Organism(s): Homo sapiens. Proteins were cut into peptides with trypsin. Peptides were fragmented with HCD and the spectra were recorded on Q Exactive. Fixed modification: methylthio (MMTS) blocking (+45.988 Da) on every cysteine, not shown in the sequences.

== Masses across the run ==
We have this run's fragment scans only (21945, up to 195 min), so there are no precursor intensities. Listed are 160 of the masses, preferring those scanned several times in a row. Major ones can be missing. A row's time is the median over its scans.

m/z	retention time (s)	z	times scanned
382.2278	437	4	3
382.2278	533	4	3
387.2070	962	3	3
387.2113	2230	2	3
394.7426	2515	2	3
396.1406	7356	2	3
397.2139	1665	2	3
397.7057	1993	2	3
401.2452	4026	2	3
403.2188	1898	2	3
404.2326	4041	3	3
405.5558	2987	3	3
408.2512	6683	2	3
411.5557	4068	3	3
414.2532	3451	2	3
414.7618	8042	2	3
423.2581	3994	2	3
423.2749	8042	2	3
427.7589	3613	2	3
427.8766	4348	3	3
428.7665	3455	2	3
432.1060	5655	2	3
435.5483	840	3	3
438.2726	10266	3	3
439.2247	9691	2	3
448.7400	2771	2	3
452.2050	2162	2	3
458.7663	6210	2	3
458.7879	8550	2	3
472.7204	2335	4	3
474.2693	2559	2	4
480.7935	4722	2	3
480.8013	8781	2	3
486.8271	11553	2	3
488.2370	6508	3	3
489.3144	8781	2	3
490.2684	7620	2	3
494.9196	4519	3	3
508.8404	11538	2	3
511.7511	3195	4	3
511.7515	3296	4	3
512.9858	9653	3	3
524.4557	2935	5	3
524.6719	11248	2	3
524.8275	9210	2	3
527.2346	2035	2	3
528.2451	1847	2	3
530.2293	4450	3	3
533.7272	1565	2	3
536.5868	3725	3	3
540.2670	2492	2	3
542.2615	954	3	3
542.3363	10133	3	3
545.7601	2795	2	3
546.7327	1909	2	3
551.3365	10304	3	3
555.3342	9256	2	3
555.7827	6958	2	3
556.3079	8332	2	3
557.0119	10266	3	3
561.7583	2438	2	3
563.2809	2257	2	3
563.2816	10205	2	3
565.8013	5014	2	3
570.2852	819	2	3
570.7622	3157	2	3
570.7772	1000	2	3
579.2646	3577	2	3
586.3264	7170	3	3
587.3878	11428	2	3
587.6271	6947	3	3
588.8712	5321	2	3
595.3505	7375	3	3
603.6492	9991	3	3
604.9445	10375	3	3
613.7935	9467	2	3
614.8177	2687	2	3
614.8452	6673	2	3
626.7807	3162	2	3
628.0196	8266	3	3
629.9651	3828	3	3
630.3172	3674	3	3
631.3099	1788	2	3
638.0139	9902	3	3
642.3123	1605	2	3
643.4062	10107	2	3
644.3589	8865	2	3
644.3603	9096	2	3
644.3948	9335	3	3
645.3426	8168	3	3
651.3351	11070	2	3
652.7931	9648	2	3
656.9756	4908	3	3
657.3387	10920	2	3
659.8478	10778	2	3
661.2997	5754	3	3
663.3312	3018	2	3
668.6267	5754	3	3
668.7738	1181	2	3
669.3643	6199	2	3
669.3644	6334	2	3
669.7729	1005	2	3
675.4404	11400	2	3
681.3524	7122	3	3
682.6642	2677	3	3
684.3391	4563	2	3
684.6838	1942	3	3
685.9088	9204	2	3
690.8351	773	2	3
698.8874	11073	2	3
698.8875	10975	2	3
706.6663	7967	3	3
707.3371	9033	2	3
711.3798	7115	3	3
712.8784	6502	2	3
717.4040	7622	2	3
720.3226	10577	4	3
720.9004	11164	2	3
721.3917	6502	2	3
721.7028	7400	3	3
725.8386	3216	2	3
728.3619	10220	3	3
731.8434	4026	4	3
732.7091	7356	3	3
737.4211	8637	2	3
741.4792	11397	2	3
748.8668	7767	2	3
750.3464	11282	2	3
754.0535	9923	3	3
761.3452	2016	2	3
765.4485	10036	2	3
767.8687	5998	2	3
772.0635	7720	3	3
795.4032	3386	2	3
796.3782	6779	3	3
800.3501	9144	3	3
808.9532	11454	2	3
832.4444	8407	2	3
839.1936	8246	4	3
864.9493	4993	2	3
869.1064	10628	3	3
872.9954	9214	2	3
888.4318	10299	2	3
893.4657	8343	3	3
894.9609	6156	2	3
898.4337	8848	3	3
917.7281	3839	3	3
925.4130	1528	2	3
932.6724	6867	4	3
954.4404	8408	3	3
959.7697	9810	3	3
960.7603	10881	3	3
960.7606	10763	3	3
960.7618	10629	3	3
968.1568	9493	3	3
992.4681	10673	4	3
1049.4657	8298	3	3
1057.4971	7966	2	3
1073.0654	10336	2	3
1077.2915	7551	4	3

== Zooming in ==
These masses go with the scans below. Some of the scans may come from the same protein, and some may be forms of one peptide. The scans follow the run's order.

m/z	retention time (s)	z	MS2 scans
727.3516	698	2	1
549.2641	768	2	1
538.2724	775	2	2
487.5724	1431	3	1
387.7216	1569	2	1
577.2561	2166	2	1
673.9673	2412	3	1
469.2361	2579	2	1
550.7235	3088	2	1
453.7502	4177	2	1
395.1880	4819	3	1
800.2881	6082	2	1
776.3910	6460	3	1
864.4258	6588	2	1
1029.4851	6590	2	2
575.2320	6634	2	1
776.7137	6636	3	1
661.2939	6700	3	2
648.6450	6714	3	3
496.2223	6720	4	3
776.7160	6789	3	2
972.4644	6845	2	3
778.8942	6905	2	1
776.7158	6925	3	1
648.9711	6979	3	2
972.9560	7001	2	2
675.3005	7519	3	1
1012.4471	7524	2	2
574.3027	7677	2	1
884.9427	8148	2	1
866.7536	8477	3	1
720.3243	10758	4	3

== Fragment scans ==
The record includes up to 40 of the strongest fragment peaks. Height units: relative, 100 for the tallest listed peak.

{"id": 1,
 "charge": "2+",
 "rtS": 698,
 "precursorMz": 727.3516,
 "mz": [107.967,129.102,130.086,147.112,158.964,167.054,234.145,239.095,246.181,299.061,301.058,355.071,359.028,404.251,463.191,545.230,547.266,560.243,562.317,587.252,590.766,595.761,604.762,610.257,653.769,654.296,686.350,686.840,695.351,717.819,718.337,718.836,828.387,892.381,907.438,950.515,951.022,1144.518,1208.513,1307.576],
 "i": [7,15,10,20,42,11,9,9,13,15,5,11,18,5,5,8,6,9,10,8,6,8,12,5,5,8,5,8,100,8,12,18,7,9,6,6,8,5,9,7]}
Call: RKM[+15.9949]DETDASSAVK
Probability: 90%
Protein: TAR DNA-binding protein 43 (TARDBP, Q13148)
Interpreted peaks: 129.102 is y1-H2O | 130.086 is y1-NH3 | 147.112 is y1 | 246.181 is y2 | 404.251 is y4 | 547.266 is b4 | 560.243 is b10-H2O++ | 562.317 is y6 | 595.761 is b11-H2O++ | 604.762 is b11++ | 654.296 is b12++ | 695.351 is p-CH4SO++ | 718.337 is p-H2O++ | 718.836 is p-NH3++ | 828.387 is b7-CH4SO | 892.381 is b7 | 907.438 is y9 | 1144.518 is b11-CH4SO | 1208.513 is b11 | 1307.576 is b12

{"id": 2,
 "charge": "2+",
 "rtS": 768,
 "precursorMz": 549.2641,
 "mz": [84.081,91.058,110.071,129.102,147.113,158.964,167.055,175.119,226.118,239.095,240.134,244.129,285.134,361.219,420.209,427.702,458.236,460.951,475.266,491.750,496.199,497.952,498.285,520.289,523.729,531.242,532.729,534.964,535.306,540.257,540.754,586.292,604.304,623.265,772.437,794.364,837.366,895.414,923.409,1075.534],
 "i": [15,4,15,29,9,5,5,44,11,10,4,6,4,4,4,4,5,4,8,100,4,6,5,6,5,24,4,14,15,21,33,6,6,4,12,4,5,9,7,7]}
Call: DKVEENSVR + a sodium ion in place of a proton (+21.982 Da) (site open)
Probability: 90%
Protein: PHD finger protein 3 (PHF3, Q92576)
Interpreted peaks: 84.081 is K-NH3 immonium | 175.119 is y1 | 226.118 is b2-H2O | 244.129 is b2 | 361.219 is y3 | 427.702 is y7++ | 458.236 is y4-NH3 | 475.266 is y4 | 491.750 is y8++ | 540.257 is p-H2O++ | 540.754 is p-NH3++ | 586.292 is y5-H2O | 604.304 is y5 | 623.265 is b5 | 837.366 is y7-NH3 | 895.414 is a8 | 923.409 is b8

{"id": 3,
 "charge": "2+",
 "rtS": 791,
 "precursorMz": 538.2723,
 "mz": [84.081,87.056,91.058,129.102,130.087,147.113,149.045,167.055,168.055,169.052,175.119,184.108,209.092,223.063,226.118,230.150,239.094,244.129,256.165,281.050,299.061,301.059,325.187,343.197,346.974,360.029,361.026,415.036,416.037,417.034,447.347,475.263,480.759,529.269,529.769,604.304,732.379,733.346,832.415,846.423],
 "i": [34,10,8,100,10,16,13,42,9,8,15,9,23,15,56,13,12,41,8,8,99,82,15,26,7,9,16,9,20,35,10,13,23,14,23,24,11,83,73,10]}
Compared with scan 2, this peptide measures about 21.98 Da lighter. Recurring here: scan 2's b2, y1, y4 and y5. Moved by the same mass, divided by the ion's charge: scan 2's y8++ to 480.759.
Call: DKVEENSVR
Probability: 99%
Protein: PHD finger protein 3 (PHF3, Q92576)
Interpreted peaks: 84.081 is K-NH3 immonium | 87.056 is N immonium | 175.119 is y1 | 226.118 is b2-H2O | 244.129 is b2 | 325.187 is b3-H2O | 343.197 is b3 | 475.263 is y4 | 480.759 is y8++ | 529.269 is p-H2O++ | 604.304 is y5 | 733.346 is y6 | 832.415 is y7

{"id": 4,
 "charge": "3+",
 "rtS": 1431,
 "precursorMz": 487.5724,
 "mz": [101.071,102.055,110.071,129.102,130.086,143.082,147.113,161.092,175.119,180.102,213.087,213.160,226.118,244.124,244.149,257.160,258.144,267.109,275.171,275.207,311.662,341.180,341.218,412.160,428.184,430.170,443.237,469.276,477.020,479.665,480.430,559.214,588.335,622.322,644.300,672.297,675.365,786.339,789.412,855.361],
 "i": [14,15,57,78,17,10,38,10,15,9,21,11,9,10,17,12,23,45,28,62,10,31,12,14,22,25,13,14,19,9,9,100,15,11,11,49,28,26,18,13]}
Call: HEYELNSTPDKK
Probability: 99%
Protein: Protein TASOR (TASOR, Q9UK61)
Interpreted peaks: 102.055 is E immonium | 110.071 is H immonium | 129.102 is y1-H2O | 130.086 is y1-NH3 | 147.113 is y1 | 213.087 is internal PD | 244.149 is y4++ | 267.109 is b2 | 275.207 is y2 | 341.180 is internal PDK | 412.160 is b3-H2O | 428.184 is b7-H2O++ | 430.170 is b3 | 443.237 is y8-NH3++ | 469.276 is y4-H2O | 559.214 is b4 | 588.335 is y5 | 644.300 is a5 | 672.297 is b5 | 675.365 is y6 | 786.339 is b6 | 789.412 is y7 | 855.361 is b7-H2O

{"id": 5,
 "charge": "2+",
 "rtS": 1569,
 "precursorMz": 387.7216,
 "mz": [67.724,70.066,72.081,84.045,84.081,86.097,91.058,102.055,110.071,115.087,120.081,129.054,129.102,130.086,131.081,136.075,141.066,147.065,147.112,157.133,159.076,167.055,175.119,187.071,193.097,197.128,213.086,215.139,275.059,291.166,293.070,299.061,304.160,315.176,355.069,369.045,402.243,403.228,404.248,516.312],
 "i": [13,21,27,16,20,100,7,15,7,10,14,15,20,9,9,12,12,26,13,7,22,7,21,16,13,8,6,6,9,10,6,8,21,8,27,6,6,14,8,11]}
Call: GEAIISGK
Probability: 98%
Protein: Protein TASOR (TASOR, Q9UK61)
Interpreted peaks: 84.045 is E-H2O immonium | 84.081 is K-NH3 immonium | 86.097 is L/I immonium | 102.055 is E immonium | 129.102 is y1-H2O | 130.086 is y1-NH3 | 147.112 is y1 | 159.076 is a2 | 187.071 is b2 | 291.166 is y3 | 404.248 is y4

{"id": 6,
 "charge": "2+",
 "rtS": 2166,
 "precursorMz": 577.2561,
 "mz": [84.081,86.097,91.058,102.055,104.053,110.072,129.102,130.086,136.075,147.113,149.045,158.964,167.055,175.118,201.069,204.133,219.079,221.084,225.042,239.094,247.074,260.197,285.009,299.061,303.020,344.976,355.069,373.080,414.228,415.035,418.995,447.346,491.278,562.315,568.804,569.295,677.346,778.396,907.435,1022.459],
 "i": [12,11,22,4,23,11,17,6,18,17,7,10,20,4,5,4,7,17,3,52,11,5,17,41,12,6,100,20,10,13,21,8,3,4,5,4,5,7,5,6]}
Relative to scan 1, the neutral mass is about 300.19 Da lighter. Shared peaks include scan 1's y1, y6 and y9. Moved by the same mass: that scan's b4 to 247.074 (b2 here).
Call: MDETDASSAVK
Probability: 99%
Protein: TAR DNA-binding protein 43 (TARDBP, Q13148)
Interpreted peaks: 84.081 is K-NH3 immonium | 102.055 is E immonium | 104.053 is M immonium | 129.102 is y1-H2O | 130.086 is y1-NH3 | 147.113 is y1 | 219.079 is a2 | 247.074 is b2 | 491.278 is y5 | 562.315 is y6 | 677.346 is y7 | 778.396 is y8 | 907.435 is y9 | 1022.459 is y10

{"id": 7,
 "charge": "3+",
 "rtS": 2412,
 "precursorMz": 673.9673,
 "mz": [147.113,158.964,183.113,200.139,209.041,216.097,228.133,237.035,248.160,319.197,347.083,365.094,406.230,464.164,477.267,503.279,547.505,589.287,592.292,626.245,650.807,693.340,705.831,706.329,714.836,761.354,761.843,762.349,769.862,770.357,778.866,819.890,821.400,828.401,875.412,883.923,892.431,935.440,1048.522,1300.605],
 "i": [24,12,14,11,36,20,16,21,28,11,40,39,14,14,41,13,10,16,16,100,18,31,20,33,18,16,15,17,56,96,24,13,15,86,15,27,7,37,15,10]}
Call: CSQVQQDHLNQTDASATK
Probability: 99%
Protein: Protein Hook homolog 1 (HOOK1, Q9UJC3)
Interpreted peaks: 147.113 is y1 | 200.139 is internal QV-CO | 209.041 is a2 | 216.097 is internal SQ | 228.133 is internal QV | 237.035 is b2 | 248.160 is y2 | 319.197 is y3 | 347.083 is b3-H2O | 365.094 is b3 | 406.230 is y4 | 464.164 is b4 | 477.267 is y5 | 592.292 is y6 | 650.807 is y12++ | 693.340 is y7 | 705.831 is y13-H2O++ | 706.329 is y13-NH3++ | 714.836 is y13++ | 769.862 is y14-H2O++ | 770.357 is y14-NH3++ | 778.866 is y14++ | 819.890 is y15-NH3++ | 821.400 is y8 | 828.401 is y15++ | 883.923 is y16-NH3++ | 892.431 is y16++ | 935.440 is y9 | 1048.522 is y10 | 1300.605 is y12

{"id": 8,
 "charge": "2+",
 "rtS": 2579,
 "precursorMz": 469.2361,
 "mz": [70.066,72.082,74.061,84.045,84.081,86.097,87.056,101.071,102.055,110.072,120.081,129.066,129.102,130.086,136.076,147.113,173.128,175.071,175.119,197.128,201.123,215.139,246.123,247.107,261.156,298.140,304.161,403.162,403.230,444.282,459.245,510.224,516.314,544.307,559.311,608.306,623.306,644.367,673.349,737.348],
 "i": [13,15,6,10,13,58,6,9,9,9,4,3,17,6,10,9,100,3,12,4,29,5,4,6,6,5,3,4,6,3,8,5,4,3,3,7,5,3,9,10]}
Call: SLESM[+15.9949]LNK
Probability: 99%
Protein: Protein TASOR (TASOR, Q9UK61)
Interpreted peaks: 84.045 is E-H2O immonium | 84.081 is K-NH3 immonium | 86.097 is L/I immonium | 87.056 is N immonium | 102.055 is E immonium | 129.102 is y1-H2O | 130.086 is y1-NH3 | 147.113 is y1 | 173.128 is a2 | 201.123 is b2 | 261.156 is y2 | 544.307 is y5-CH4SO | 608.306 is y5 | 673.349 is y6-CH4SO | 737.348 is y6

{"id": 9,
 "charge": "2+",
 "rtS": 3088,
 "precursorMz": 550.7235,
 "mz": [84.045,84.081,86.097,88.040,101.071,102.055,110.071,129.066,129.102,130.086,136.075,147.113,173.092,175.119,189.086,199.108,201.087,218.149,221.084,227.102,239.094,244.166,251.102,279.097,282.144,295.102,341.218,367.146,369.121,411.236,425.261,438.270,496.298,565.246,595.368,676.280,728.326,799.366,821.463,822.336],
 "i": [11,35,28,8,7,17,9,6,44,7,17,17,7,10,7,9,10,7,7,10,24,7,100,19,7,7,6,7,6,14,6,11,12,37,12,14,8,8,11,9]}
Call: DYEQPTCAK
Probability: 99%
Protein: Protein TASOR (TASOR, Q9UK61)
Interpreted peaks: 84.045 is E-H2O immonium | 84.081 is K-NH3 immonium | 88.040 is a1 | 101.071 is Q immonium | 102.055 is E immonium | 129.102 is y1-H2O | 130.086 is y1-NH3 | 136.075 is Y immonium | 147.113 is y1 | 199.108 is internal PT | 218.149 is y2 | 251.102 is a2 | 279.097 is b2 | 367.146 is y3 | 565.246 is y5 | 676.280 is y6-NH3
Further peaks fit a co-eluting peptide: DTGKTPVEPEVAIHR, charge 3, m/z 550.29; its peaks: 175.119 is y1 | 425.261 is y3 | 496.298 is y4 | 595.368 is y5 | 821.463 is y7

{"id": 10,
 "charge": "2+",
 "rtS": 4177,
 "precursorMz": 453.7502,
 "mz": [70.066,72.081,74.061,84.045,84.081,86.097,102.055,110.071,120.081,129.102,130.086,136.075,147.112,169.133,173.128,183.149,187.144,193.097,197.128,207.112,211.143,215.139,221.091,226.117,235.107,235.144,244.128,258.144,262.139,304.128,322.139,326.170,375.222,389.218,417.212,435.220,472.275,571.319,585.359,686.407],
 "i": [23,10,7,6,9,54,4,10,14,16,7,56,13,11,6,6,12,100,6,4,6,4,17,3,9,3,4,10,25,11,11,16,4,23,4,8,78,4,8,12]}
Call: GYTIPLDK
Probability: 99%
Protein: SNW domain-containing protein 1 (SNW1, Q13573)
Interpreted peaks: 70.066 is P immonium | 74.061 is T immonium | 84.081 is K-NH3 immonium | 86.097 is L/I immonium | 129.102 is y1-H2O | 130.086 is y1-NH3 | 136.075 is Y immonium | 147.112 is y1 | 183.149 is internal IP-CO | 187.144 is internal TI-CO | 193.097 is a2 | 197.128 is internal TI-H2O | 211.143 is internal IP | 215.139 is internal TI | 221.091 is b2 | 244.128 is y2-H2O | 262.139 is y2 | 304.128 is b3-H2O | 322.139 is b3 | 326.170 is internal PLD | 375.222 is y3 | 417.212 is b4-H2O | 435.220 is b4 | 472.275 is y4 | 585.359 is y5 | 686.407 is y6

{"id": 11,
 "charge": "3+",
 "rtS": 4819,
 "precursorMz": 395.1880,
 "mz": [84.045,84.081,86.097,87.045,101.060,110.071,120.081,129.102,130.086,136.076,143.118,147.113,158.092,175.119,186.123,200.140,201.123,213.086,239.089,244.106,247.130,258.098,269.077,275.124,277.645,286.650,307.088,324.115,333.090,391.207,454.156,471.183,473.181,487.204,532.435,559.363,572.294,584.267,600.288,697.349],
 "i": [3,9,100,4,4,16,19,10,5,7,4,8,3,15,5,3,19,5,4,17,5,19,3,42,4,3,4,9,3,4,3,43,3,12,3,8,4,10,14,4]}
Call: HHPDLIFCR
Probability: 99%
Protein: PHD finger-like domain-containing protein 5A (PHF5A, Q7RTV0)
Interpreted peaks: 86.097 is L/I immonium | 110.071 is H immonium | 120.081 is F immonium | 158.092 is y1-NH3 | 175.119 is y1 | 213.086 is internal PD | 244.106 is b4++ | 247.130 is a2 | 275.124 is b2 | 307.088 is y2-NH3 | 324.115 is y2 | 454.156 is y3-NH3 | 471.183 is y3 | 487.204 is b4 | 572.294 is a5 | 584.267 is y4 | 600.288 is b5 | 697.349 is y5

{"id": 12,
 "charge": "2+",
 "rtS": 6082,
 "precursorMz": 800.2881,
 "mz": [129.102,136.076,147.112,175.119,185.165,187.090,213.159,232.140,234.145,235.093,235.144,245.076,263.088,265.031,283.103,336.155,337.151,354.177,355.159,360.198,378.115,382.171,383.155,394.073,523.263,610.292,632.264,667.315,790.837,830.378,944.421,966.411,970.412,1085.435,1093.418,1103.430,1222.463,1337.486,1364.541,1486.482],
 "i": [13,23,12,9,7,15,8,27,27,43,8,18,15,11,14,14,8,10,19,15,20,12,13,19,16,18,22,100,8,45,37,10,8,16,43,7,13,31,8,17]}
Call: ICDECNYGSYQGR
Probability: 99%
Protein: PHD finger-like domain-containing protein 5A (PHF5A, Q7RTV0)
Interpreted peaks: 136.076 is Y immonium | 175.119 is y1 | 232.140 is y2 | 235.093 is a2 | 245.076 is b2-H2O | 263.088 is b2 | 265.031 is internal CD | 360.198 is y3 | 378.115 is b3 | 394.073 is internal CDE | 523.263 is y4 | 610.292 is y5 | 667.315 is y6 | 830.378 is y7 | 944.421 is y8 | 1093.418 is y9 | 1222.463 is y10 | 1337.486 is y11 | 1486.482 is y12

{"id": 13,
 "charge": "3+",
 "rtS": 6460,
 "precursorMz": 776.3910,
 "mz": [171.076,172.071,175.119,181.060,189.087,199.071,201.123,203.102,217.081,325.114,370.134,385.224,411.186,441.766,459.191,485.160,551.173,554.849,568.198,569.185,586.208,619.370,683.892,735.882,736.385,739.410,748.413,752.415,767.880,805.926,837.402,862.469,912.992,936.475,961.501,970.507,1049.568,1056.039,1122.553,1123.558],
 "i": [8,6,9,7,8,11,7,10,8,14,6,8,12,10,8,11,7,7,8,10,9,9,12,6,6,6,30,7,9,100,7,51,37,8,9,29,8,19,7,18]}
Call: ESGNDTIDEEELILPNRNLR
Probability: 99%
Protein: PHD finger protein 3 (PHF3, Q92576)
Interpreted peaks: 172.071 is internal GN | 175.119 is y1 | 189.087 is a2 | 199.071 is b2-H2O | 217.081 is b2 | 370.134 is b4-H2O | 385.224 is y6++ | 441.766 is y7++ | 485.160 is b5-H2O | 554.849 is y9++ | 586.208 is b6-H2O | 619.370 is y10++ | 683.892 is y11++ | 739.410 is y12-H2O++ | 748.413 is y12++ | 752.415 is y6-NH3 | 805.926 is y13++ | 862.469 is y14++ | 912.992 is y15++ | 961.501 is y16-H2O++ | 970.507 is y16++ | 1056.039 is y18++

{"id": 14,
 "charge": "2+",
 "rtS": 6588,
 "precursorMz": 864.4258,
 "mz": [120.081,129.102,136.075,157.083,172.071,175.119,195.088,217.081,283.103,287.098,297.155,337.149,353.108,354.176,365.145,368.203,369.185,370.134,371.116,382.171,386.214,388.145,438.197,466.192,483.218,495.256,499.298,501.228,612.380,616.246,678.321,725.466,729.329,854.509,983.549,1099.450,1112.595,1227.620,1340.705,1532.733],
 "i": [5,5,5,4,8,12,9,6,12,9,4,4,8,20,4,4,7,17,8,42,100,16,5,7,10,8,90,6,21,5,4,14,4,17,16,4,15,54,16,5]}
Call: GNDTIDEEELILPNR
Probability: 99%
Protein: PHD finger protein 3 (PHF3, Q92576)
Interpreted peaks: 172.071 is b2 | 175.119 is y1 | 217.081 is internal DT | 287.098 is b3 | 368.203 is y3-H2O | 369.185 is y3-NH3 | 370.134 is b4-H2O | 371.116 is b4-NH3 | 386.214 is y3 | 388.145 is b4 | 483.218 is b5-H2O | 499.298 is y4 | 501.228 is b5 | 612.380 is y5 | 725.466 is y6 | 854.509 is y7 | 983.549 is y8 | 1099.450 is b10-NH3 | 1112.595 is y9 | 1227.620 is y10 | 1340.705 is y11

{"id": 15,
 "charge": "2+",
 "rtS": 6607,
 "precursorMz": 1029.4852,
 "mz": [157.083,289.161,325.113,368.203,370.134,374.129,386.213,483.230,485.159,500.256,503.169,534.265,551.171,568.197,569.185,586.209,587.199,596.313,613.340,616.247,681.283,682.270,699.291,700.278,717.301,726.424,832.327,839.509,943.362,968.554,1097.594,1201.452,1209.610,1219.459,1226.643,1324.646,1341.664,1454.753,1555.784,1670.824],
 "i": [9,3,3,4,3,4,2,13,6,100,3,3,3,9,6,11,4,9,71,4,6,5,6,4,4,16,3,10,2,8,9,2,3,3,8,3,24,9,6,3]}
Call: ESGNDTIDEEELILPNRN
Probability: 99%
Protein: PHD finger protein 3 (PHF3, Q92576)
Interpreted peaks: 289.161 is y2 | 368.203 is internal PNR | 370.134 is b4-H2O | 374.129 is internal SGND | 483.230 is y4-NH3 | 485.159 is b5-H2O | 500.256 is y4 | 503.169 is b5 | 586.209 is b6-H2O | 587.199 is b6-NH3 | 596.313 is y5-NH3 | 613.340 is y5 | 699.291 is b7-H2O | 700.278 is b7-NH3 | 717.301 is b7 | 726.424 is y6 | 832.327 is b8 | 839.509 is y7 | 943.362 is b9-H2O | 968.554 is y8 | 1097.594 is y9 | 1201.452 is b11-H2O | 1209.610 is y10-NH3 | 1219.459 is b11 | 1226.643 is y10 | 1324.646 is y11-NH3 | 1341.664 is y11 | 1454.753 is y12 | 1555.784 is y13 | 1670.824 is y14

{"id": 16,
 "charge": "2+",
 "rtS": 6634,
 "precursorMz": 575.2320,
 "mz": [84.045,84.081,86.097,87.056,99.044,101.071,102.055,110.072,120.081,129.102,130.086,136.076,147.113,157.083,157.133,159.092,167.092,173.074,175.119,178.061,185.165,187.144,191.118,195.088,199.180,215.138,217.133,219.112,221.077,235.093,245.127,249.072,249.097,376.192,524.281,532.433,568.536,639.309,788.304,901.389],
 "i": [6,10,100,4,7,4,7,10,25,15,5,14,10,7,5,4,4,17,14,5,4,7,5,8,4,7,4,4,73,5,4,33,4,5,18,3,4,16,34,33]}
Call: CVICDSYVR
Probability: 99%
Protein: PHD finger-like domain-containing protein 5A (PHF5A, Q7RTV0)
Interpreted peaks: 86.097 is L/I immonium | 136.076 is Y immonium | 175.119 is y1 | 221.077 is a2 | 249.072 is b2 | 524.281 is y4 | 639.309 is y5 | 788.304 is y6 | 901.389 is y7

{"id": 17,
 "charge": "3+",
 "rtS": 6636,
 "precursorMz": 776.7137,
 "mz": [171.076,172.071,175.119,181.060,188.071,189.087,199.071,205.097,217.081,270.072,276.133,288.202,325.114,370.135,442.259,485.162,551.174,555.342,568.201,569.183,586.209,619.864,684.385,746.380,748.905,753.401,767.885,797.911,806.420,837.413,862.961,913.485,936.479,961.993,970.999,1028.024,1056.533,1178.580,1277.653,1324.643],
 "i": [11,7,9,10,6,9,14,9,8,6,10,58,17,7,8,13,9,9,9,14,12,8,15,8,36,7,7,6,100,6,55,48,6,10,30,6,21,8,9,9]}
Against scan 13, this peptide measures about 0.97 Da heavier. Shared peaks include that scan's b2 and y1. Moved by the same mass, divided by the ion's charge: scan 13's y7++ to 442.259, y9++ to 555.342, y10++ to 619.864, y11++ to 684.385, y12++ to 748.905.
Call: ESGNDTIDEEELILPNRN[+0.9840]LR
Probability: 95%
Protein: PHD finger protein 3 (PHF3, Q92576)
Interpreted peaks: 172.071 is internal GN | 175.119 is y1 | 189.087 is a2 | 199.071 is b2-H2O | 217.081 is b2 | 288.202 is y2 | 370.135 is b4-H2O | 442.259 is y7++ | 485.162 is b5-H2O | 555.342 is y9++ | 586.209 is b6-H2O | 619.864 is y10++ | 684.385 is y11++ | 748.905 is y12++ | 753.401 is y6-NH3 | 797.911 is y13-NH3++ | 806.420 is y13++ | 862.961 is y14++ | 913.485 is y15++ | 961.993 is y16-H2O++ | 970.999 is y16++ | 1028.024 is y17++ | 1056.533 is y18++

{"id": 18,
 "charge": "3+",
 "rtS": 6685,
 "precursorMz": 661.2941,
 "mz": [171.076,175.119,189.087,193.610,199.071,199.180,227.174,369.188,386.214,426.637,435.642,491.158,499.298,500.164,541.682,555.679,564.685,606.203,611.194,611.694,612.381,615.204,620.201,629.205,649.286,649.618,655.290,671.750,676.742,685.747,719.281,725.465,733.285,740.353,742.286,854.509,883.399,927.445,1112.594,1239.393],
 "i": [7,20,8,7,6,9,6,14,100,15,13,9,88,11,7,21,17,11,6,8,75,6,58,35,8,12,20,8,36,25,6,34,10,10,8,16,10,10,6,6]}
Relative to scan 14, the neutral mass is about 254.02 Da heavier. The peaks in common include that scan's y1, y3, y4, y5, y6, y7 and y9.
Call: ESGNDTIDEEELILPNR with a calcium ion in place of two protons (+37.947 Da); the site is not settled
Probability: 90%
Protein: PHD finger protein 3 (PHF3, Q92576)
Interpreted peaks: 175.119 is y1 | 189.087 is a2 | 193.610 is y3++ | 199.071 is b2-H2O | 199.180 is internal LI-CO | 227.174 is internal LI | 369.188 is y3-NH3 | 386.214 is y3 | 499.298 is y4 | 612.381 is y5 | 655.290 is p-H2O+++ | 725.465 is y6 | 740.353 is y12++ | 854.509 is y7 | 883.399 is y15++ | 1112.594 is y9 | 1239.393 is b11-H2O

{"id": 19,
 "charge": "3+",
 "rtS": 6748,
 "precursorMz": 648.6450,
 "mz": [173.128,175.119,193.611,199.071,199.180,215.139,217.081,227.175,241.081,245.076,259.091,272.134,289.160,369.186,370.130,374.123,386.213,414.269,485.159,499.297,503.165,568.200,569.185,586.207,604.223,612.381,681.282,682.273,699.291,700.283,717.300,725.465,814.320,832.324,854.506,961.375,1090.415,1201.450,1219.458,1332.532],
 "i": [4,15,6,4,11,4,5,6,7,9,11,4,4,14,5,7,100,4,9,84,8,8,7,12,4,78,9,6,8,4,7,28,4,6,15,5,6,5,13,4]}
Against scan 18, this peptide measures about 37.95 Da lighter. Shared peaks include that scan's y1, y3, y3++, y4, y5, y6 and y7.
Call: ESGNDTIDEEELILPNR
Probability: 99%
Protein: PHD finger protein 3 (PHF3, Q92576)
Interpreted peaks: 175.119 is y1 | 193.611 is y3++ | 199.071 is b2-H2O | 199.180 is internal LI-CO | 215.139 is internal TI | 217.081 is b2 | 227.175 is internal LI | 241.081 is internal EE-H2O | 245.076 is internal DE | 259.091 is internal EE | 272.134 is y2-NH3 | 289.160 is y2 | 369.186 is y3-NH3 | 386.213 is y3 | 485.159 is b5-H2O | 499.297 is y4 | 586.207 is b6-H2O | 604.223 is b6 | 612.381 is y5 | 699.291 is b7-H2O | 700.283 is b7-NH3 | 717.300 is b7 | 725.465 is y6 | 814.320 is b8-H2O | 832.324 is b8 | 854.506 is y7 | 961.375 is b9 | 1090.415 is b10 | 1201.450 is b11-H2O | 1219.458 is b11 | 1332.532 is b12

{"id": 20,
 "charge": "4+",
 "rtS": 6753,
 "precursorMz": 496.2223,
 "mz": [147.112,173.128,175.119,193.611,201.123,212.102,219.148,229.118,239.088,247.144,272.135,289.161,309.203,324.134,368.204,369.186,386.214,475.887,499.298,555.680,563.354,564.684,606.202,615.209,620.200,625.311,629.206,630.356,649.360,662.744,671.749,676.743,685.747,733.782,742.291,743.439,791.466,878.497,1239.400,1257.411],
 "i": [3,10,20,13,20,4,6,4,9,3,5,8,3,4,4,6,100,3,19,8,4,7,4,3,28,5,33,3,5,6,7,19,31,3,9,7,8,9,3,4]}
Call: ESGNDTIDEEELILPNR, carrying a calcium ion in place of two protons (+37.947 Da) at an undetermined site
Probability: 40%
Protein: PHD finger protein 3 (PHF3, Q92576), if the peptide is right
Interpreted peaks: 175.119 is y1 | 193.611 is y3++ | 272.135 is y2-NH3 | 289.161 is y2 | 368.204 is y3-H2O | 369.186 is y3-NH3 | 386.214 is y3 | 499.298 is y4 | 1239.400 is b11-H2O | 1257.411 is b11

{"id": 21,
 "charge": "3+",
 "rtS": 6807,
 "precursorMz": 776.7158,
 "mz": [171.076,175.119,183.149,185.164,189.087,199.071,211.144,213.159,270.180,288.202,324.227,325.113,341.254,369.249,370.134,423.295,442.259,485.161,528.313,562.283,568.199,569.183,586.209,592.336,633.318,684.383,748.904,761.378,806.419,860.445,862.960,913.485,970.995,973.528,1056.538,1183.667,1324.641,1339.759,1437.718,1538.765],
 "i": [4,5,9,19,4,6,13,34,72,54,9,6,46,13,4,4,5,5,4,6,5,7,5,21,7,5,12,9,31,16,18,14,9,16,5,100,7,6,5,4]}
Same precursor as scan 17, but 3 min later. Recurring here: scan 17's y7++, y11++, y12++, y13++, y14++, y15++, y16++ and y18++.
Call: ESGNDTIDEEELILPNRN[+0.9840]LR
Probability: 95%
Protein: PHD finger protein 3 (PHF3, Q92576)
Interpreted peaks: 175.119 is y1 | 189.087 is a2 | 199.071 is b2-H2O | 288.202 is y2 | 324.227 is internal ILP | 370.134 is b4-H2O | 442.259 is y7++ | 485.161 is b5-H2O | 586.209 is b6-H2O | 684.383 is y11++ | 748.904 is y12++ | 806.419 is y13++ | 862.960 is y14++ | 913.485 is y15++ | 970.995 is y16++ | 1056.538 is y18++

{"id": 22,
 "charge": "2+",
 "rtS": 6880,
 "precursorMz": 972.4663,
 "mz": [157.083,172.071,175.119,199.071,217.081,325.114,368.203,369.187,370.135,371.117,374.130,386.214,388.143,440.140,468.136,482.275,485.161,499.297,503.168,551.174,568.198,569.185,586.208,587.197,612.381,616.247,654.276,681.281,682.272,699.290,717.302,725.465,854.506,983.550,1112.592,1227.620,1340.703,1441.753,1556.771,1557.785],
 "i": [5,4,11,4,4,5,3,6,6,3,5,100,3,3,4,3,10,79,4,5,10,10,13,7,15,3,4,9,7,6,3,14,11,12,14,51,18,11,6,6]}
The same neutral mass as scan 19, at another charge, but 2 min later. Shared peaks include scan 19's b2, b7, y1, y3, y4, y5, y6 and y7.
Call: ESGNDTIDEEELILPNR
Probability: 99%
Protein: PHD finger protein 3 (PHF3, Q92576)
Interpreted peaks: 172.071 is internal GN | 175.119 is y1 | 199.071 is b2-H2O | 217.081 is b2 | 368.203 is y3-H2O | 369.187 is y3-NH3 | 370.135 is b4-H2O | 371.117 is b4-NH3 | 374.130 is internal SGND | 386.214 is y3 | 388.143 is b4 | 482.275 is y4-NH3 | 485.161 is b5-H2O | 499.297 is y4 | 503.168 is b5 | 586.208 is b6-H2O | 587.197 is b6-NH3 | 612.381 is y5 | 699.290 is b7-H2O | 717.302 is b7 | 725.465 is y6 | 854.506 is y7 | 983.550 is y8 | 1112.592 is y9 | 1227.620 is y10 | 1340.703 is y11 | 1441.753 is y12 | 1556.771 is y13 | 1557.785 is y13 M+1

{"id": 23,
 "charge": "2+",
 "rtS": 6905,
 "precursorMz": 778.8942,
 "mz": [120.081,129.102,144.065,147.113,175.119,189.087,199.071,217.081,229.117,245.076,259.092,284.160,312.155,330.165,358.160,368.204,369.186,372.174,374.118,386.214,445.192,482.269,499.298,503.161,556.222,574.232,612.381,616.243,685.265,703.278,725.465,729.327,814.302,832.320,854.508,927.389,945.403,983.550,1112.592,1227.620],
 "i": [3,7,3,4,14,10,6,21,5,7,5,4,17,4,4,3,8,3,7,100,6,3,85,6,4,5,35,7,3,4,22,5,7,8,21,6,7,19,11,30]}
Relative to scan 14, this peptide measures about 171.06 Da lighter. The peaks in common include that scan's y3, y4, y5, y6, y7, y8, y9 and y10. Moved by the same mass: that scan's b4 to 217.081 (b2 here), b5 to 330.165 (b3 here).
Call: DTIDEEELILPNR
Probability: 99%
Protein: PHD finger protein 3 (PHF3, Q92576)
Interpreted peaks: 175.119 is y1 | 189.087 is a2 | 199.071 is b2-H2O | 217.081 is b2 | 229.117 is internal ID | 245.076 is internal DE | 259.092 is internal EE | 312.155 is b3-H2O | 330.165 is b3 | 358.160 is internal IDE | 368.204 is y3-H2O | 369.186 is y3-NH3 | 372.174 is internal EEL | 374.118 is internal DEE | 386.214 is y3 | 445.192 is b4 | 482.269 is y4-NH3 | 499.298 is y4 | 503.161 is internal DEEE | 556.222 is b5-H2O | 574.232 is b5 | 612.381 is y5 | 685.265 is b6-H2O | 703.278 is b6 | 725.465 is y6 | 814.302 is b7-H2O | 832.320 is b7 | 854.508 is y7 | 927.389 is b8-H2O | 945.403 is b8 | 983.550 is y8 | 1112.592 is y9 | 1227.620 is y10

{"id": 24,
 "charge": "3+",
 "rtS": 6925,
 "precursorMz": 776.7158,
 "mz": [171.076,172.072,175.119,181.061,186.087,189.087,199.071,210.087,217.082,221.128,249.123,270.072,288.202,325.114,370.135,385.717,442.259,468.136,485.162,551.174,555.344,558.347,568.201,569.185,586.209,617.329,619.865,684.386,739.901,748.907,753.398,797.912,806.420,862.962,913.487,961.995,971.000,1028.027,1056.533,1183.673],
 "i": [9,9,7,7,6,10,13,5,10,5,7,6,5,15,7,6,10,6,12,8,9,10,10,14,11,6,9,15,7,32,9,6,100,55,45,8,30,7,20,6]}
Same precursor as scan 21, but 2 min later. A modification may sit on another residue here, which would move the fragments between the two sites. Shared peaks include scan 21's y7++, y11++, y12++, y13++, y14++, y15++, y16++ and y18++.
Call: ESGNDTIDEEELILPN[+0.9840]RNLR
Probability: 80%
Competing matches: ESGNDTIDEEELILPNRN[+0.9840]LR, 15%
These differ only in where the modification sits.
Protein: PHD finger protein 3 (PHF3, Q92576)
Interpreted peaks, taking the likeliest candidate: 172.072 is internal GN | 175.119 is y1 | 189.087 is a2 | 199.071 is b2-H2O | 217.082 is b2 | 288.202 is y2 | 370.135 is b4-H2O | 385.717 is y6++ | 442.259 is y7++ | 485.162 is b5-H2O | 555.344 is y9++ | 558.347 is y4 | 586.209 is b6-H2O | 619.865 is y10++ | 684.386 is y11++ | 739.901 is y12-H2O++ | 748.907 is y12++ | 753.398 is y6-NH3 | 797.912 is y13-NH3++ | 806.420 is y13++ | 862.962 is y14++ | 913.487 is y15++ | 961.995 is y16-H2O++ | 971.000 is y16++ | 1028.027 is y17++ | 1056.533 is y18++

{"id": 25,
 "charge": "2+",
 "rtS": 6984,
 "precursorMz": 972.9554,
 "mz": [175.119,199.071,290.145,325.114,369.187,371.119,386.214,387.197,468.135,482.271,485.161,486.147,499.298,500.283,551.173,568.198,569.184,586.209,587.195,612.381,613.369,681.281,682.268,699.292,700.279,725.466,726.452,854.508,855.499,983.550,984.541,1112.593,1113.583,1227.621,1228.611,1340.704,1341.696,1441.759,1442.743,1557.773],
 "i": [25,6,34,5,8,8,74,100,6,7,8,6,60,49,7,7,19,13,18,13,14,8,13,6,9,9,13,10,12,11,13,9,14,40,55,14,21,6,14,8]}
Against scan 22, this peptide measures about 0.98 Da heavier. The peaks in common include that scan's y1. Shifted by that mass: that scan's y3 to 387.197, y4 to 500.283, y5 to 613.369, y6 to 726.452, y7 to 855.499.
Call: ESGNDTIDEEELILPN[+0.9840]R
Probability: 90%
Protein: PHD finger protein 3 (PHF3, Q92576)
Interpreted peaks: 175.119 is y1 | 199.071 is b2-H2O | 290.145 is y2 | 369.187 is y3-H2O | 371.119 is b4-NH3 | 387.197 is y3 | 482.271 is y4-H2O | 485.161 is b5-H2O | 486.147 is b5-NH3 | 500.283 is y4 | 586.209 is b6-H2O | 587.195 is b6-NH3 | 613.369 is y5 | 699.292 is b7-H2O | 700.279 is b7-NH3 | 726.452 is y6 | 855.499 is y7 | 984.541 is y8 | 1113.583 is y9 | 1228.611 is y10 | 1341.696 is y11 | 1442.743 is y12 | 1557.773 is y13

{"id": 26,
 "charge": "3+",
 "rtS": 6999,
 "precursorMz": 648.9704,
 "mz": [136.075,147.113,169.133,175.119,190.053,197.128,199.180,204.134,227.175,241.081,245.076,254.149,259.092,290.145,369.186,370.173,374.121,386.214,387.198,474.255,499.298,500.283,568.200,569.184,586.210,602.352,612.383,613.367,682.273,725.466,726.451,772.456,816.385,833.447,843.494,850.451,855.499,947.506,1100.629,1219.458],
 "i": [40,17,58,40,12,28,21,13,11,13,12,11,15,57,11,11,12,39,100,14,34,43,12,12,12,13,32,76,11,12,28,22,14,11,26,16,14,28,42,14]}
The same neutral mass as scan 25, at another charge and at about the same time. The peaks in common include scan 25's y1, y2, y3, y4, y5, y6 and y7.
Call: ESGNDTIDEEELILPN[+0.9840]R
Probability: 90%
Protein: PHD finger protein 3 (PHF3, Q92576)
Interpreted peaks: 175.119 is y1 | 290.145 is y2 | 369.186 is y3-H2O | 370.173 is y3-NH3 | 374.121 is internal DEE | 387.198 is y3 | 500.283 is y4 | 586.210 is b6-H2O | 613.367 is y5 | 726.451 is y6 | 855.499 is y7 | 1219.458 is b11

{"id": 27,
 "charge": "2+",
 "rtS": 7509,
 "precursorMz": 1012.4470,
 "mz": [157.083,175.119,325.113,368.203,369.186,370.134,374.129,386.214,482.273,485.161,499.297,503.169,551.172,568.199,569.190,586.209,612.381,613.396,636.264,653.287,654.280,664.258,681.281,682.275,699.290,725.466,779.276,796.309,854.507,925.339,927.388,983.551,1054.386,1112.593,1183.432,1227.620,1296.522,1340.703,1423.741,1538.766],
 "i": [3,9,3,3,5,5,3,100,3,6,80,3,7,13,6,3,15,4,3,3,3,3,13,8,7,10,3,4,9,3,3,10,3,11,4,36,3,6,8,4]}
Relative to scan 22, the neutral mass is about 79.96 Da heavier. Recurring here: that scan's y4, y5, y6, y7, y8, y9, y10 and y11.
Call: ESGNDT[+79.9663]IDEEELILPNR
Probability: 90%
Competing matches: ES[+79.9663]GNDTIDEEELILPNR, 10%
These differ only in where the modification sits.
Protein: PHD finger protein 3 (PHF3, Q92576)
Interpreted peaks, taking the likeliest candidate: 175.119 is y1 | 368.203 is y3-H2O | 369.186 is y3-NH3 | 370.134 is b4-H2O | 374.129 is internal SGND | 386.214 is y3 | 482.273 is y4-NH3 | 485.161 is b5-H2O | 499.297 is y4 | 503.169 is b5 | 586.209 is b6-H3PO4 | 612.381 is y5 | 699.290 is b7-H3PO4 | 725.466 is y6 | 854.507 is y7 | 983.551 is y8 | 1112.593 is y9 | 1227.620 is y10 | 1340.703 is y11 | 1423.741 is y12-H3PO4 | 1538.766 is y13-H3PO4

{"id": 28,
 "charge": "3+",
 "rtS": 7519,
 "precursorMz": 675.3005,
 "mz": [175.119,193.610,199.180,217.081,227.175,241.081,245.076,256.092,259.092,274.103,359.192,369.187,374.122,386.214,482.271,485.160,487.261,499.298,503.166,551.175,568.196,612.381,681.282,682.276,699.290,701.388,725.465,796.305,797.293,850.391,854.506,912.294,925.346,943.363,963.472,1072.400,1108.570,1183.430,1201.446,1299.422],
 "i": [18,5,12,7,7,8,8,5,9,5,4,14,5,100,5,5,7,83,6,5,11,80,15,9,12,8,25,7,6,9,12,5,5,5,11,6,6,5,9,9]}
The same neutral mass as scan 27, at another charge and at about the same time. The peaks in common include that scan's y1, y3, y4, y5, y6 and y7.
Call: ESGNDT[+79.9663]IDEEELILPNR
Probability: 85%
Competing matches: ES[+79.9663]GNDTIDEEELILPNR, 10%
These differ only in where the modification sits.
Protein: PHD finger protein 3 (PHF3, Q92576)
Interpreted peaks, taking the likeliest candidate: 175.119 is y1 | 193.610 is y3++ | 199.180 is internal LI-CO | 217.081 is b2 | 227.175 is internal LI | 241.081 is internal EE-H2O | 245.076 is internal DE | 256.092 is b3-H2O | 259.092 is internal EE | 274.103 is b3 | 369.187 is y3-NH3 | 374.122 is internal DEE | 386.214 is y3 | 482.271 is y4-NH3 | 485.160 is b5-H2O | 499.298 is y4 | 612.381 is y5 | 699.290 is b7-H3PO4 | 725.465 is y6 | 854.506 is y7 | 912.294 is b8 | 943.363 is b9-H3PO4 | 1072.400 is b10-H3PO4 | 1201.446 is b11-H3PO4 | 1299.422 is b11

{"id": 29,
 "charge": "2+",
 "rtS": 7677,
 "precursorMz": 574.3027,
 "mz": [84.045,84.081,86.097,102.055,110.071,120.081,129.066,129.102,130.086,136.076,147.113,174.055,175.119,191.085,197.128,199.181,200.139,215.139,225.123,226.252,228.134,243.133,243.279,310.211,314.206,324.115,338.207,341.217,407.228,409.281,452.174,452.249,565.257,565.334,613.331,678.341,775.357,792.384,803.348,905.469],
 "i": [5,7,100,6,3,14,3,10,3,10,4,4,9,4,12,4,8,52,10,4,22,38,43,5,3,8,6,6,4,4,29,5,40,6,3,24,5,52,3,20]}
Call: ELINLIQCR
Probability: 99%
Protein: Protein TASOR (TASOR, Q9UK61)
Interpreted peaks: 84.045 is E-H2O immonium | 86.097 is L/I immonium | 102.055 is a1 | 175.119 is y1 | 200.139 is internal IN-CO | 215.139 is a2 | 225.123 is b2-H2O | 228.134 is internal IN | 243.133 is b2 | 324.115 is y2 | 338.207 is b3-H2O | 341.217 is internal LIN | 452.174 is y3 | 452.249 is b4-H2O | 565.257 is y4 | 565.334 is b5-H2O | 678.341 is y5 | 775.357 is y6-NH3 | 792.384 is y6 | 905.469 is y7

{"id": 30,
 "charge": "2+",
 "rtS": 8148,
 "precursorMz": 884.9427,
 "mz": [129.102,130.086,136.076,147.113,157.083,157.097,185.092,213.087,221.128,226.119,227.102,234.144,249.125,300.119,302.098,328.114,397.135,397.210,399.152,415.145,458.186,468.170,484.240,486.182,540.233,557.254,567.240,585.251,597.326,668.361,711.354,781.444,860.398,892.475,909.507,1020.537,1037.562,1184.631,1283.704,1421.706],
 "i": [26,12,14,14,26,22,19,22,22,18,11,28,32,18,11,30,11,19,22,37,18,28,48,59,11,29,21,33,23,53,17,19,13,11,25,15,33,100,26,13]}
Call: SPDDAVFQQIALSYSK
Probability: 99%
Protein: Carboxypeptidase D (CPD, O75976)
Interpreted peaks: 129.102 is y1-H2O | 130.086 is y1-NH3 | 136.076 is Y immonium | 147.113 is y1 | 157.097 is a2 | 185.092 is b2 | 213.087 is internal PD | 234.144 is y2 | 300.119 is b3 | 302.098 is internal DDA | 328.114 is internal PDD | 397.135 is b4-H2O | 397.210 is y3 | 399.152 is internal PDDA | 415.145 is b4 | 458.186 is a5 | 468.170 is b5-H2O | 484.240 is y4 | 486.182 is b5 | 557.254 is a6 | 567.240 is b6-H2O | 585.251 is b6 | 597.326 is y5 | 668.361 is y6 | 781.444 is y7 | 892.475 is y8-NH3 | 909.507 is y8 | 1020.537 is y9-NH3 | 1037.562 is y9 | 1184.631 is y10 | 1283.704 is y11

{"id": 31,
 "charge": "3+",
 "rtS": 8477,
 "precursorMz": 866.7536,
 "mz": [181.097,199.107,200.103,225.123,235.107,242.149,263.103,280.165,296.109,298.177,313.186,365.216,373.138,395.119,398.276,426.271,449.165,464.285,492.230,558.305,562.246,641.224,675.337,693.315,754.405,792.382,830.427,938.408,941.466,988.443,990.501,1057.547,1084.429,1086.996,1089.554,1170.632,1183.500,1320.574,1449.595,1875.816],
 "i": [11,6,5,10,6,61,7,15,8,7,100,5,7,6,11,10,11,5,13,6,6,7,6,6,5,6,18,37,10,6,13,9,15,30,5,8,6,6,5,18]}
Call: IQALPTVPVTEEHVGSGLECPVCK
Probability: 90%
Protein: E3 ubiquitin-protein ligase RNF126 (RNF126, Q9BV68)
Interpreted peaks: 181.097 is internal PT-H2O | 199.107 is internal PT | 200.103 is internal QA | 225.123 is b2-NH3 | 242.149 is b2 | 280.165 is internal PTV-H2O | 296.109 is y2 | 298.177 is internal PTV | 313.186 is b3 | 398.276 is a4 | 426.271 is b4 | 492.230 is y4 | 641.224 is y5 | 693.315 is internal PVTEEH | 938.408 is y17++ | 1084.429 is y10 | 1086.996 is y20++ | 1183.500 is y11 | 1449.595 is y13 | 1875.816 is y17

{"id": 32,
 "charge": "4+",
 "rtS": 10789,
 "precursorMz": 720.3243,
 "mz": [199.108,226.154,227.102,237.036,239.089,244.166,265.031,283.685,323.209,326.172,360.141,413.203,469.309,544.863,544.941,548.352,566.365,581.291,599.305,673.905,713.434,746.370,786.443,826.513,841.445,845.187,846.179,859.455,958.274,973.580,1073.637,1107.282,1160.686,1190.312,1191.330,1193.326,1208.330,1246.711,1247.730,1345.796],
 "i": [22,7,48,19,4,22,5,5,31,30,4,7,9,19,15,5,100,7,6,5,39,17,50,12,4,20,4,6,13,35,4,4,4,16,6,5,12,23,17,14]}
Call: DCGCKPCICTVPEVSSVFIFPPKPK
Probability: 99%
Interpreted peaks: 199.108 is internal PE-CO | 226.154 is y2-H2O | 227.102 is internal PE | 237.036 is a2 | 244.166 is y2 | 265.031 is b2 | 283.685 is y5++ | 323.209 is internal PPK | 326.172 is internal VPE | 360.141 is internal PCI | 413.203 is internal PEVS | 469.309 is y4 | 566.365 is y5 | 599.305 is internal PEVSSV | 713.434 is y6 | 786.443 is y14++ | 826.513 is y7 | 845.187 is b7 | 958.274 is b8 | 973.580 is y8 | 1107.282 is b9 | 1190.312 is b10-H2O | 1208.330 is b10 | 1246.711 is y11 | 1345.796 is y12

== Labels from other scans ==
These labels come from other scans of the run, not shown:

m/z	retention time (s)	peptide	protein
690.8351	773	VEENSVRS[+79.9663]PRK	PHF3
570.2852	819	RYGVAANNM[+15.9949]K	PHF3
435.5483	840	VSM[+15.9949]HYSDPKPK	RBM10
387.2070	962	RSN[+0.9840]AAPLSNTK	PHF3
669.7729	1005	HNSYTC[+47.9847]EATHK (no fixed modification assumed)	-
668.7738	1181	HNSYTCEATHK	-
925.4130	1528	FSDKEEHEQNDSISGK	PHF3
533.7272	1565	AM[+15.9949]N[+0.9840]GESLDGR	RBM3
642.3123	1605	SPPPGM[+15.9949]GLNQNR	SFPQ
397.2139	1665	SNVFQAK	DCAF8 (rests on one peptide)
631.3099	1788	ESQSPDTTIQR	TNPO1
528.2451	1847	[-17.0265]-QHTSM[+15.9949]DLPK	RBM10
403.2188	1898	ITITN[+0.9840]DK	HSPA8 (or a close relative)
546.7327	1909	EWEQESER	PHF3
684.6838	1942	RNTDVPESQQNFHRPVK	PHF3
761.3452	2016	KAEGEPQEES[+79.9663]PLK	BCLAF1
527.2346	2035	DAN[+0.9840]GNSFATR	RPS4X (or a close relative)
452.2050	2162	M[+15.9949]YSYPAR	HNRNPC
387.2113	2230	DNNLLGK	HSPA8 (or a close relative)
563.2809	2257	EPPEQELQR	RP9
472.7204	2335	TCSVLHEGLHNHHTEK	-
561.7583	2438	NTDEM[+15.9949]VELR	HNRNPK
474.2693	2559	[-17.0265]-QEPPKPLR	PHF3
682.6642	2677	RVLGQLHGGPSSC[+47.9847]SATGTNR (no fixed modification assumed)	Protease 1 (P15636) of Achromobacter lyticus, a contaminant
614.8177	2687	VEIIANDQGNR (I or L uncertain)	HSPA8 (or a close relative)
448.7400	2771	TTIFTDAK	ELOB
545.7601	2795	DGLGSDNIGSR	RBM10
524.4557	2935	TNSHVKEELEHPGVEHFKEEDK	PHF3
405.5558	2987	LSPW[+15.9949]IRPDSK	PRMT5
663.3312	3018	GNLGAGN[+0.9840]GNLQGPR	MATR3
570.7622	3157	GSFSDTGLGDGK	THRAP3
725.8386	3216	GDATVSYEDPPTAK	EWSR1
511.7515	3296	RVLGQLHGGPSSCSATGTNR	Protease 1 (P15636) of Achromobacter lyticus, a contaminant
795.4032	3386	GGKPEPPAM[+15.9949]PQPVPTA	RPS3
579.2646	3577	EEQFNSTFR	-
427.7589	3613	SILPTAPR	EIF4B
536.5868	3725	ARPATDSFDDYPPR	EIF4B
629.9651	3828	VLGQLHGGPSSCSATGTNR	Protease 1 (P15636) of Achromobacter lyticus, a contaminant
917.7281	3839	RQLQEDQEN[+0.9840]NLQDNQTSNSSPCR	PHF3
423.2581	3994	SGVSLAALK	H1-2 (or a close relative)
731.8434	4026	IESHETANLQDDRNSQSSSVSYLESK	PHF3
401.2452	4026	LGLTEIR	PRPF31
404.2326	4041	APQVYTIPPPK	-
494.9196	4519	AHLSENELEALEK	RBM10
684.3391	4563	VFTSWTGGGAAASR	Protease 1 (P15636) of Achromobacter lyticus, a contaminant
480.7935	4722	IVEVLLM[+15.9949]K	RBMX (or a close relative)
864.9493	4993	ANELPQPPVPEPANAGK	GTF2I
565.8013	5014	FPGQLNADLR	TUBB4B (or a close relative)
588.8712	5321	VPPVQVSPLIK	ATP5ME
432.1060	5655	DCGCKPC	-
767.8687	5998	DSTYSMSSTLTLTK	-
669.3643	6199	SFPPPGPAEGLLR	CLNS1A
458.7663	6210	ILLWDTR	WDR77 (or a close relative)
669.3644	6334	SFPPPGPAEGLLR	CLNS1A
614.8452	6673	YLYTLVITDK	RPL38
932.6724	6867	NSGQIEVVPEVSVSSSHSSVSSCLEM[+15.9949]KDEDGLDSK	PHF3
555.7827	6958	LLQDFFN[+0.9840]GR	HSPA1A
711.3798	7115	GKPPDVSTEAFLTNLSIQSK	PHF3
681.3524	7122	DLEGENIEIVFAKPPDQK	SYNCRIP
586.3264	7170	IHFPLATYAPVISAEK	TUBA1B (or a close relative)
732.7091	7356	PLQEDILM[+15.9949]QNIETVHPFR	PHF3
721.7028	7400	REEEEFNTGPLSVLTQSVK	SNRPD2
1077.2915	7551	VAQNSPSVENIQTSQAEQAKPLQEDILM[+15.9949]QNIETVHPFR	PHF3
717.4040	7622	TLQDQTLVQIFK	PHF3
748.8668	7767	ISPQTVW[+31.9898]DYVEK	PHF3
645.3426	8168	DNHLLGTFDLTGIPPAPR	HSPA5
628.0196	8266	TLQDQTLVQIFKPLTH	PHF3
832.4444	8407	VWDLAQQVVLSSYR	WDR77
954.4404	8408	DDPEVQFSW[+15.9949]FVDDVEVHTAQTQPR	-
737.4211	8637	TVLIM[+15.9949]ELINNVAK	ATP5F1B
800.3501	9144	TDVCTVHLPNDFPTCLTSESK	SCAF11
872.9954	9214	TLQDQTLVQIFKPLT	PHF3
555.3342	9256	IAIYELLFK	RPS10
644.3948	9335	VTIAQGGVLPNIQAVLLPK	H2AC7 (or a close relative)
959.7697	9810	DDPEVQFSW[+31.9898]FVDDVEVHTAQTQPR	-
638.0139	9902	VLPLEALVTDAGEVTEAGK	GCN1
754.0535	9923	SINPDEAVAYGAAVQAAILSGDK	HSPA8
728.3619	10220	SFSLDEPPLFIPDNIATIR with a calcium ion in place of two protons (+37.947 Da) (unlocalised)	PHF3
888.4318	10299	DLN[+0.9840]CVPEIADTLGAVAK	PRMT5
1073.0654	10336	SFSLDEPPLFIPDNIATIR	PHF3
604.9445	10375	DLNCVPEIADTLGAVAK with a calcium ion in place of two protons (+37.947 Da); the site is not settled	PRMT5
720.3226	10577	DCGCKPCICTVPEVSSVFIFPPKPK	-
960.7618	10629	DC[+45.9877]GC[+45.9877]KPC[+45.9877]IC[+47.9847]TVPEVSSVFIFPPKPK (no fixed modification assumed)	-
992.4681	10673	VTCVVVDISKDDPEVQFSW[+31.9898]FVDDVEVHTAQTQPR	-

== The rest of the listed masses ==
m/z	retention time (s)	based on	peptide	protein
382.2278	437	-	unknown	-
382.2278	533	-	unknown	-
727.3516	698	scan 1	RKM[+15.9949]DETDASSAVK	TARDBP
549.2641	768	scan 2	DKVEENSVR plus a sodium ion in place of a proton (+21.982 Da), site not determined	PHF3
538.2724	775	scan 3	DKVEENSVR	PHF3
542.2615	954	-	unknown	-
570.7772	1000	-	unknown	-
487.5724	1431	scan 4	HEYELNSTPDKK	TASOR
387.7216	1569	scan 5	GEAIISGK	TASOR
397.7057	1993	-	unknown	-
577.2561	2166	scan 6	MDETDASSAVK	TARDBP
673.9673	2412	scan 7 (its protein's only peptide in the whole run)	CSQVQQDHLNQTDASATK	HOOK1 (rests on one peptide)
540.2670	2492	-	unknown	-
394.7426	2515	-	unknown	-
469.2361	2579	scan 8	SLESM[+15.9949]LNK	TASOR
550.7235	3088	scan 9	DYEQPTCAK	TASOR
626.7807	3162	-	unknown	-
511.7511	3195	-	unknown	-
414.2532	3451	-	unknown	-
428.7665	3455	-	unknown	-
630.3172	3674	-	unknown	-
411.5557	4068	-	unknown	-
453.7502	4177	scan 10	GYTIPLDK	SNW1
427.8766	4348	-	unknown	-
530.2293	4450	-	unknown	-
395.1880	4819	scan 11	HHPDLIFCR	PHF5A
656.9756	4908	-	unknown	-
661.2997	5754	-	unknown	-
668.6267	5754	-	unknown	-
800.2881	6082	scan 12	ICDECNYGSYQGR	PHF5A
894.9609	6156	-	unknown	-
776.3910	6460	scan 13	ESGNDTIDEEELILPNRNLR	PHF3
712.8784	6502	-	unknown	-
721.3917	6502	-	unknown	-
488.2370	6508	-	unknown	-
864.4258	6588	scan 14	GNDTIDEEELILPNR	PHF3
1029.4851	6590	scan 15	ESGNDTIDEEELILPNRN	PHF3
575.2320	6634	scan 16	CVICDSYVR	PHF5A
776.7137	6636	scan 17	ESGNDTIDEEELILPNRN[+0.9840]LR	PHF3
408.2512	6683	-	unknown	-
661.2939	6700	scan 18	ESGNDTIDEEELILPNR plus a calcium ion in place of two protons (+37.947 Da), site not determined	PHF3
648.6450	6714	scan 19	ESGNDTIDEEELILPNR	PHF3
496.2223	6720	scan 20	ESGNDTIDEEELILPNR with a calcium ion in place of two protons (+37.947 Da); the site is not settled (only a guess)	PHF3, if the peptide is right
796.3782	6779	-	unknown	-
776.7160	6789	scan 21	ESGNDTIDEEELILPNRN[+0.9840]LR	PHF3
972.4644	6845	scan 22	ESGNDTIDEEELILPNR	PHF3
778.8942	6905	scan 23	DTIDEEELILPNR	PHF3
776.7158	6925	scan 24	ESGNDTIDEEELILPN[+0.9840]RNLR (site uncertain)	PHF3
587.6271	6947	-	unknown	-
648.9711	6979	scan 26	ESGNDTIDEEELILPN[+0.9840]R	PHF3
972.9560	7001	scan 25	ESGNDTIDEEELILPN[+0.9840]R	PHF3
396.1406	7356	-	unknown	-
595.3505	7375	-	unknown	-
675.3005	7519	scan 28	ESGNDT[+79.9663]IDEEELILPNR (site uncertain)	PHF3
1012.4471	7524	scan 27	ESGNDT[+79.9663]IDEEELILPNR (site uncertain)	PHF3
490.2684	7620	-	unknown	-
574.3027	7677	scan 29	ELINLIQCR	TASOR
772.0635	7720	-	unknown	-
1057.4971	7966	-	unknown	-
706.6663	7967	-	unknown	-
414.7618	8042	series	probably a PEG-type polymer or detergent, one of a series 44.026 Da apart in neutral mass	-
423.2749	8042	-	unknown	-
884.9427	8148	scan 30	SPDDAVFQQIALSYSK	CPD
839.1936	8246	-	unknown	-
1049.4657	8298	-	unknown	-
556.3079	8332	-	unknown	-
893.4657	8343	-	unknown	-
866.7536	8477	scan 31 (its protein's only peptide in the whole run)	IQALPTVPVTEEHVGSGLECPVCK	RNF126 (rests on one peptide)
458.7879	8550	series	probably a PEG-type polymer or detergent, one of a series 44.026 Da apart in neutral mass	-
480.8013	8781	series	probably a PEG-type polymer or detergent, one of a series 44.026 Da apart in neutral mass	-
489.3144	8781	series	probably a PEG-type polymer or detergent, one of a series 44.026 Da apart in neutral mass	-
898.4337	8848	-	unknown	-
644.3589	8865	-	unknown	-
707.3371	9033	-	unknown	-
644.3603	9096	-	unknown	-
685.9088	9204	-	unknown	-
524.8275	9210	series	probably a PEG-type polymer or detergent, one of a series 44.026 Da apart in neutral mass	-
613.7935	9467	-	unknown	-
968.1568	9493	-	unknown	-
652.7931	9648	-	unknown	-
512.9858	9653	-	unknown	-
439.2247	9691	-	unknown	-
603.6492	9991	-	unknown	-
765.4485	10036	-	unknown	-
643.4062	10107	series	probably a PEG-type polymer or detergent, one of a series 44.026 Da apart in neutral mass	-
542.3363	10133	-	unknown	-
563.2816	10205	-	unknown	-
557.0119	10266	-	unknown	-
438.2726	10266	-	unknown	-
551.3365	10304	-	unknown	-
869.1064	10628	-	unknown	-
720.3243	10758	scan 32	DCGCKPCICTVPEVSSVFIFPPKPK	-
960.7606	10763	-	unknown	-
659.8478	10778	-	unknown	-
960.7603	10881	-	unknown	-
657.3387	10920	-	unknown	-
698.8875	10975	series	probably a PEG-type polymer or detergent, one of a series 44.026 Da apart in neutral mass	-
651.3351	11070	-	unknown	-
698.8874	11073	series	probably a PEG-type polymer or detergent, one of a series 44.026 Da apart in neutral mass	-
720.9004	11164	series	probably a PEG-type polymer or detergent, one of a series 44.026 Da apart in neutral mass	-
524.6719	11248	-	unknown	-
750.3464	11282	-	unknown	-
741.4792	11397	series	probably a PEG-type polymer or detergent, one of a series 44.026 Da apart in neutral mass	-
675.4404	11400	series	probably a PEG-type polymer or detergent, one of a series 44.026 Da apart in neutral mass	-
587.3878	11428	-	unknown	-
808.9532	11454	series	probably a PEG-type polymer or detergent, one of a series 44.026 Da apart in neutral mass	-
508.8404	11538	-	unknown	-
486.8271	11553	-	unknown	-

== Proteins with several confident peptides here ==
- Scans 1 and 6: 2 peptides of TAR DNA-binding protein 43 (TARDBP, Q13148). These scans cover residues 83-95 of its 414 residues.
- Scans 2, 3, 13, 14, 15, 17, 18, 19, 21, 22, 23, 24, 25, 26, 27 and 28: 6 peptides of PHD finger protein 3 (PHF3, Q92576). These scans cover residues 96-124 of its 2039 residues. Scan 20 may belong here too.
- Scans 4, 5, 8, 9 and 29: 5 peptides of Protein TASOR (TASOR, Q9UK61). These scans cover residues 259-266, 660-667, 683-691 and 812-832 of its 1670 residues.
- Scans 11, 12 and 16: 3 peptides of PHD finger-like domain-containing protein 5A (PHF5A, Q7RTV0). These scans cover residues 4-12, 30-38 and 45-57 of its 110 residues.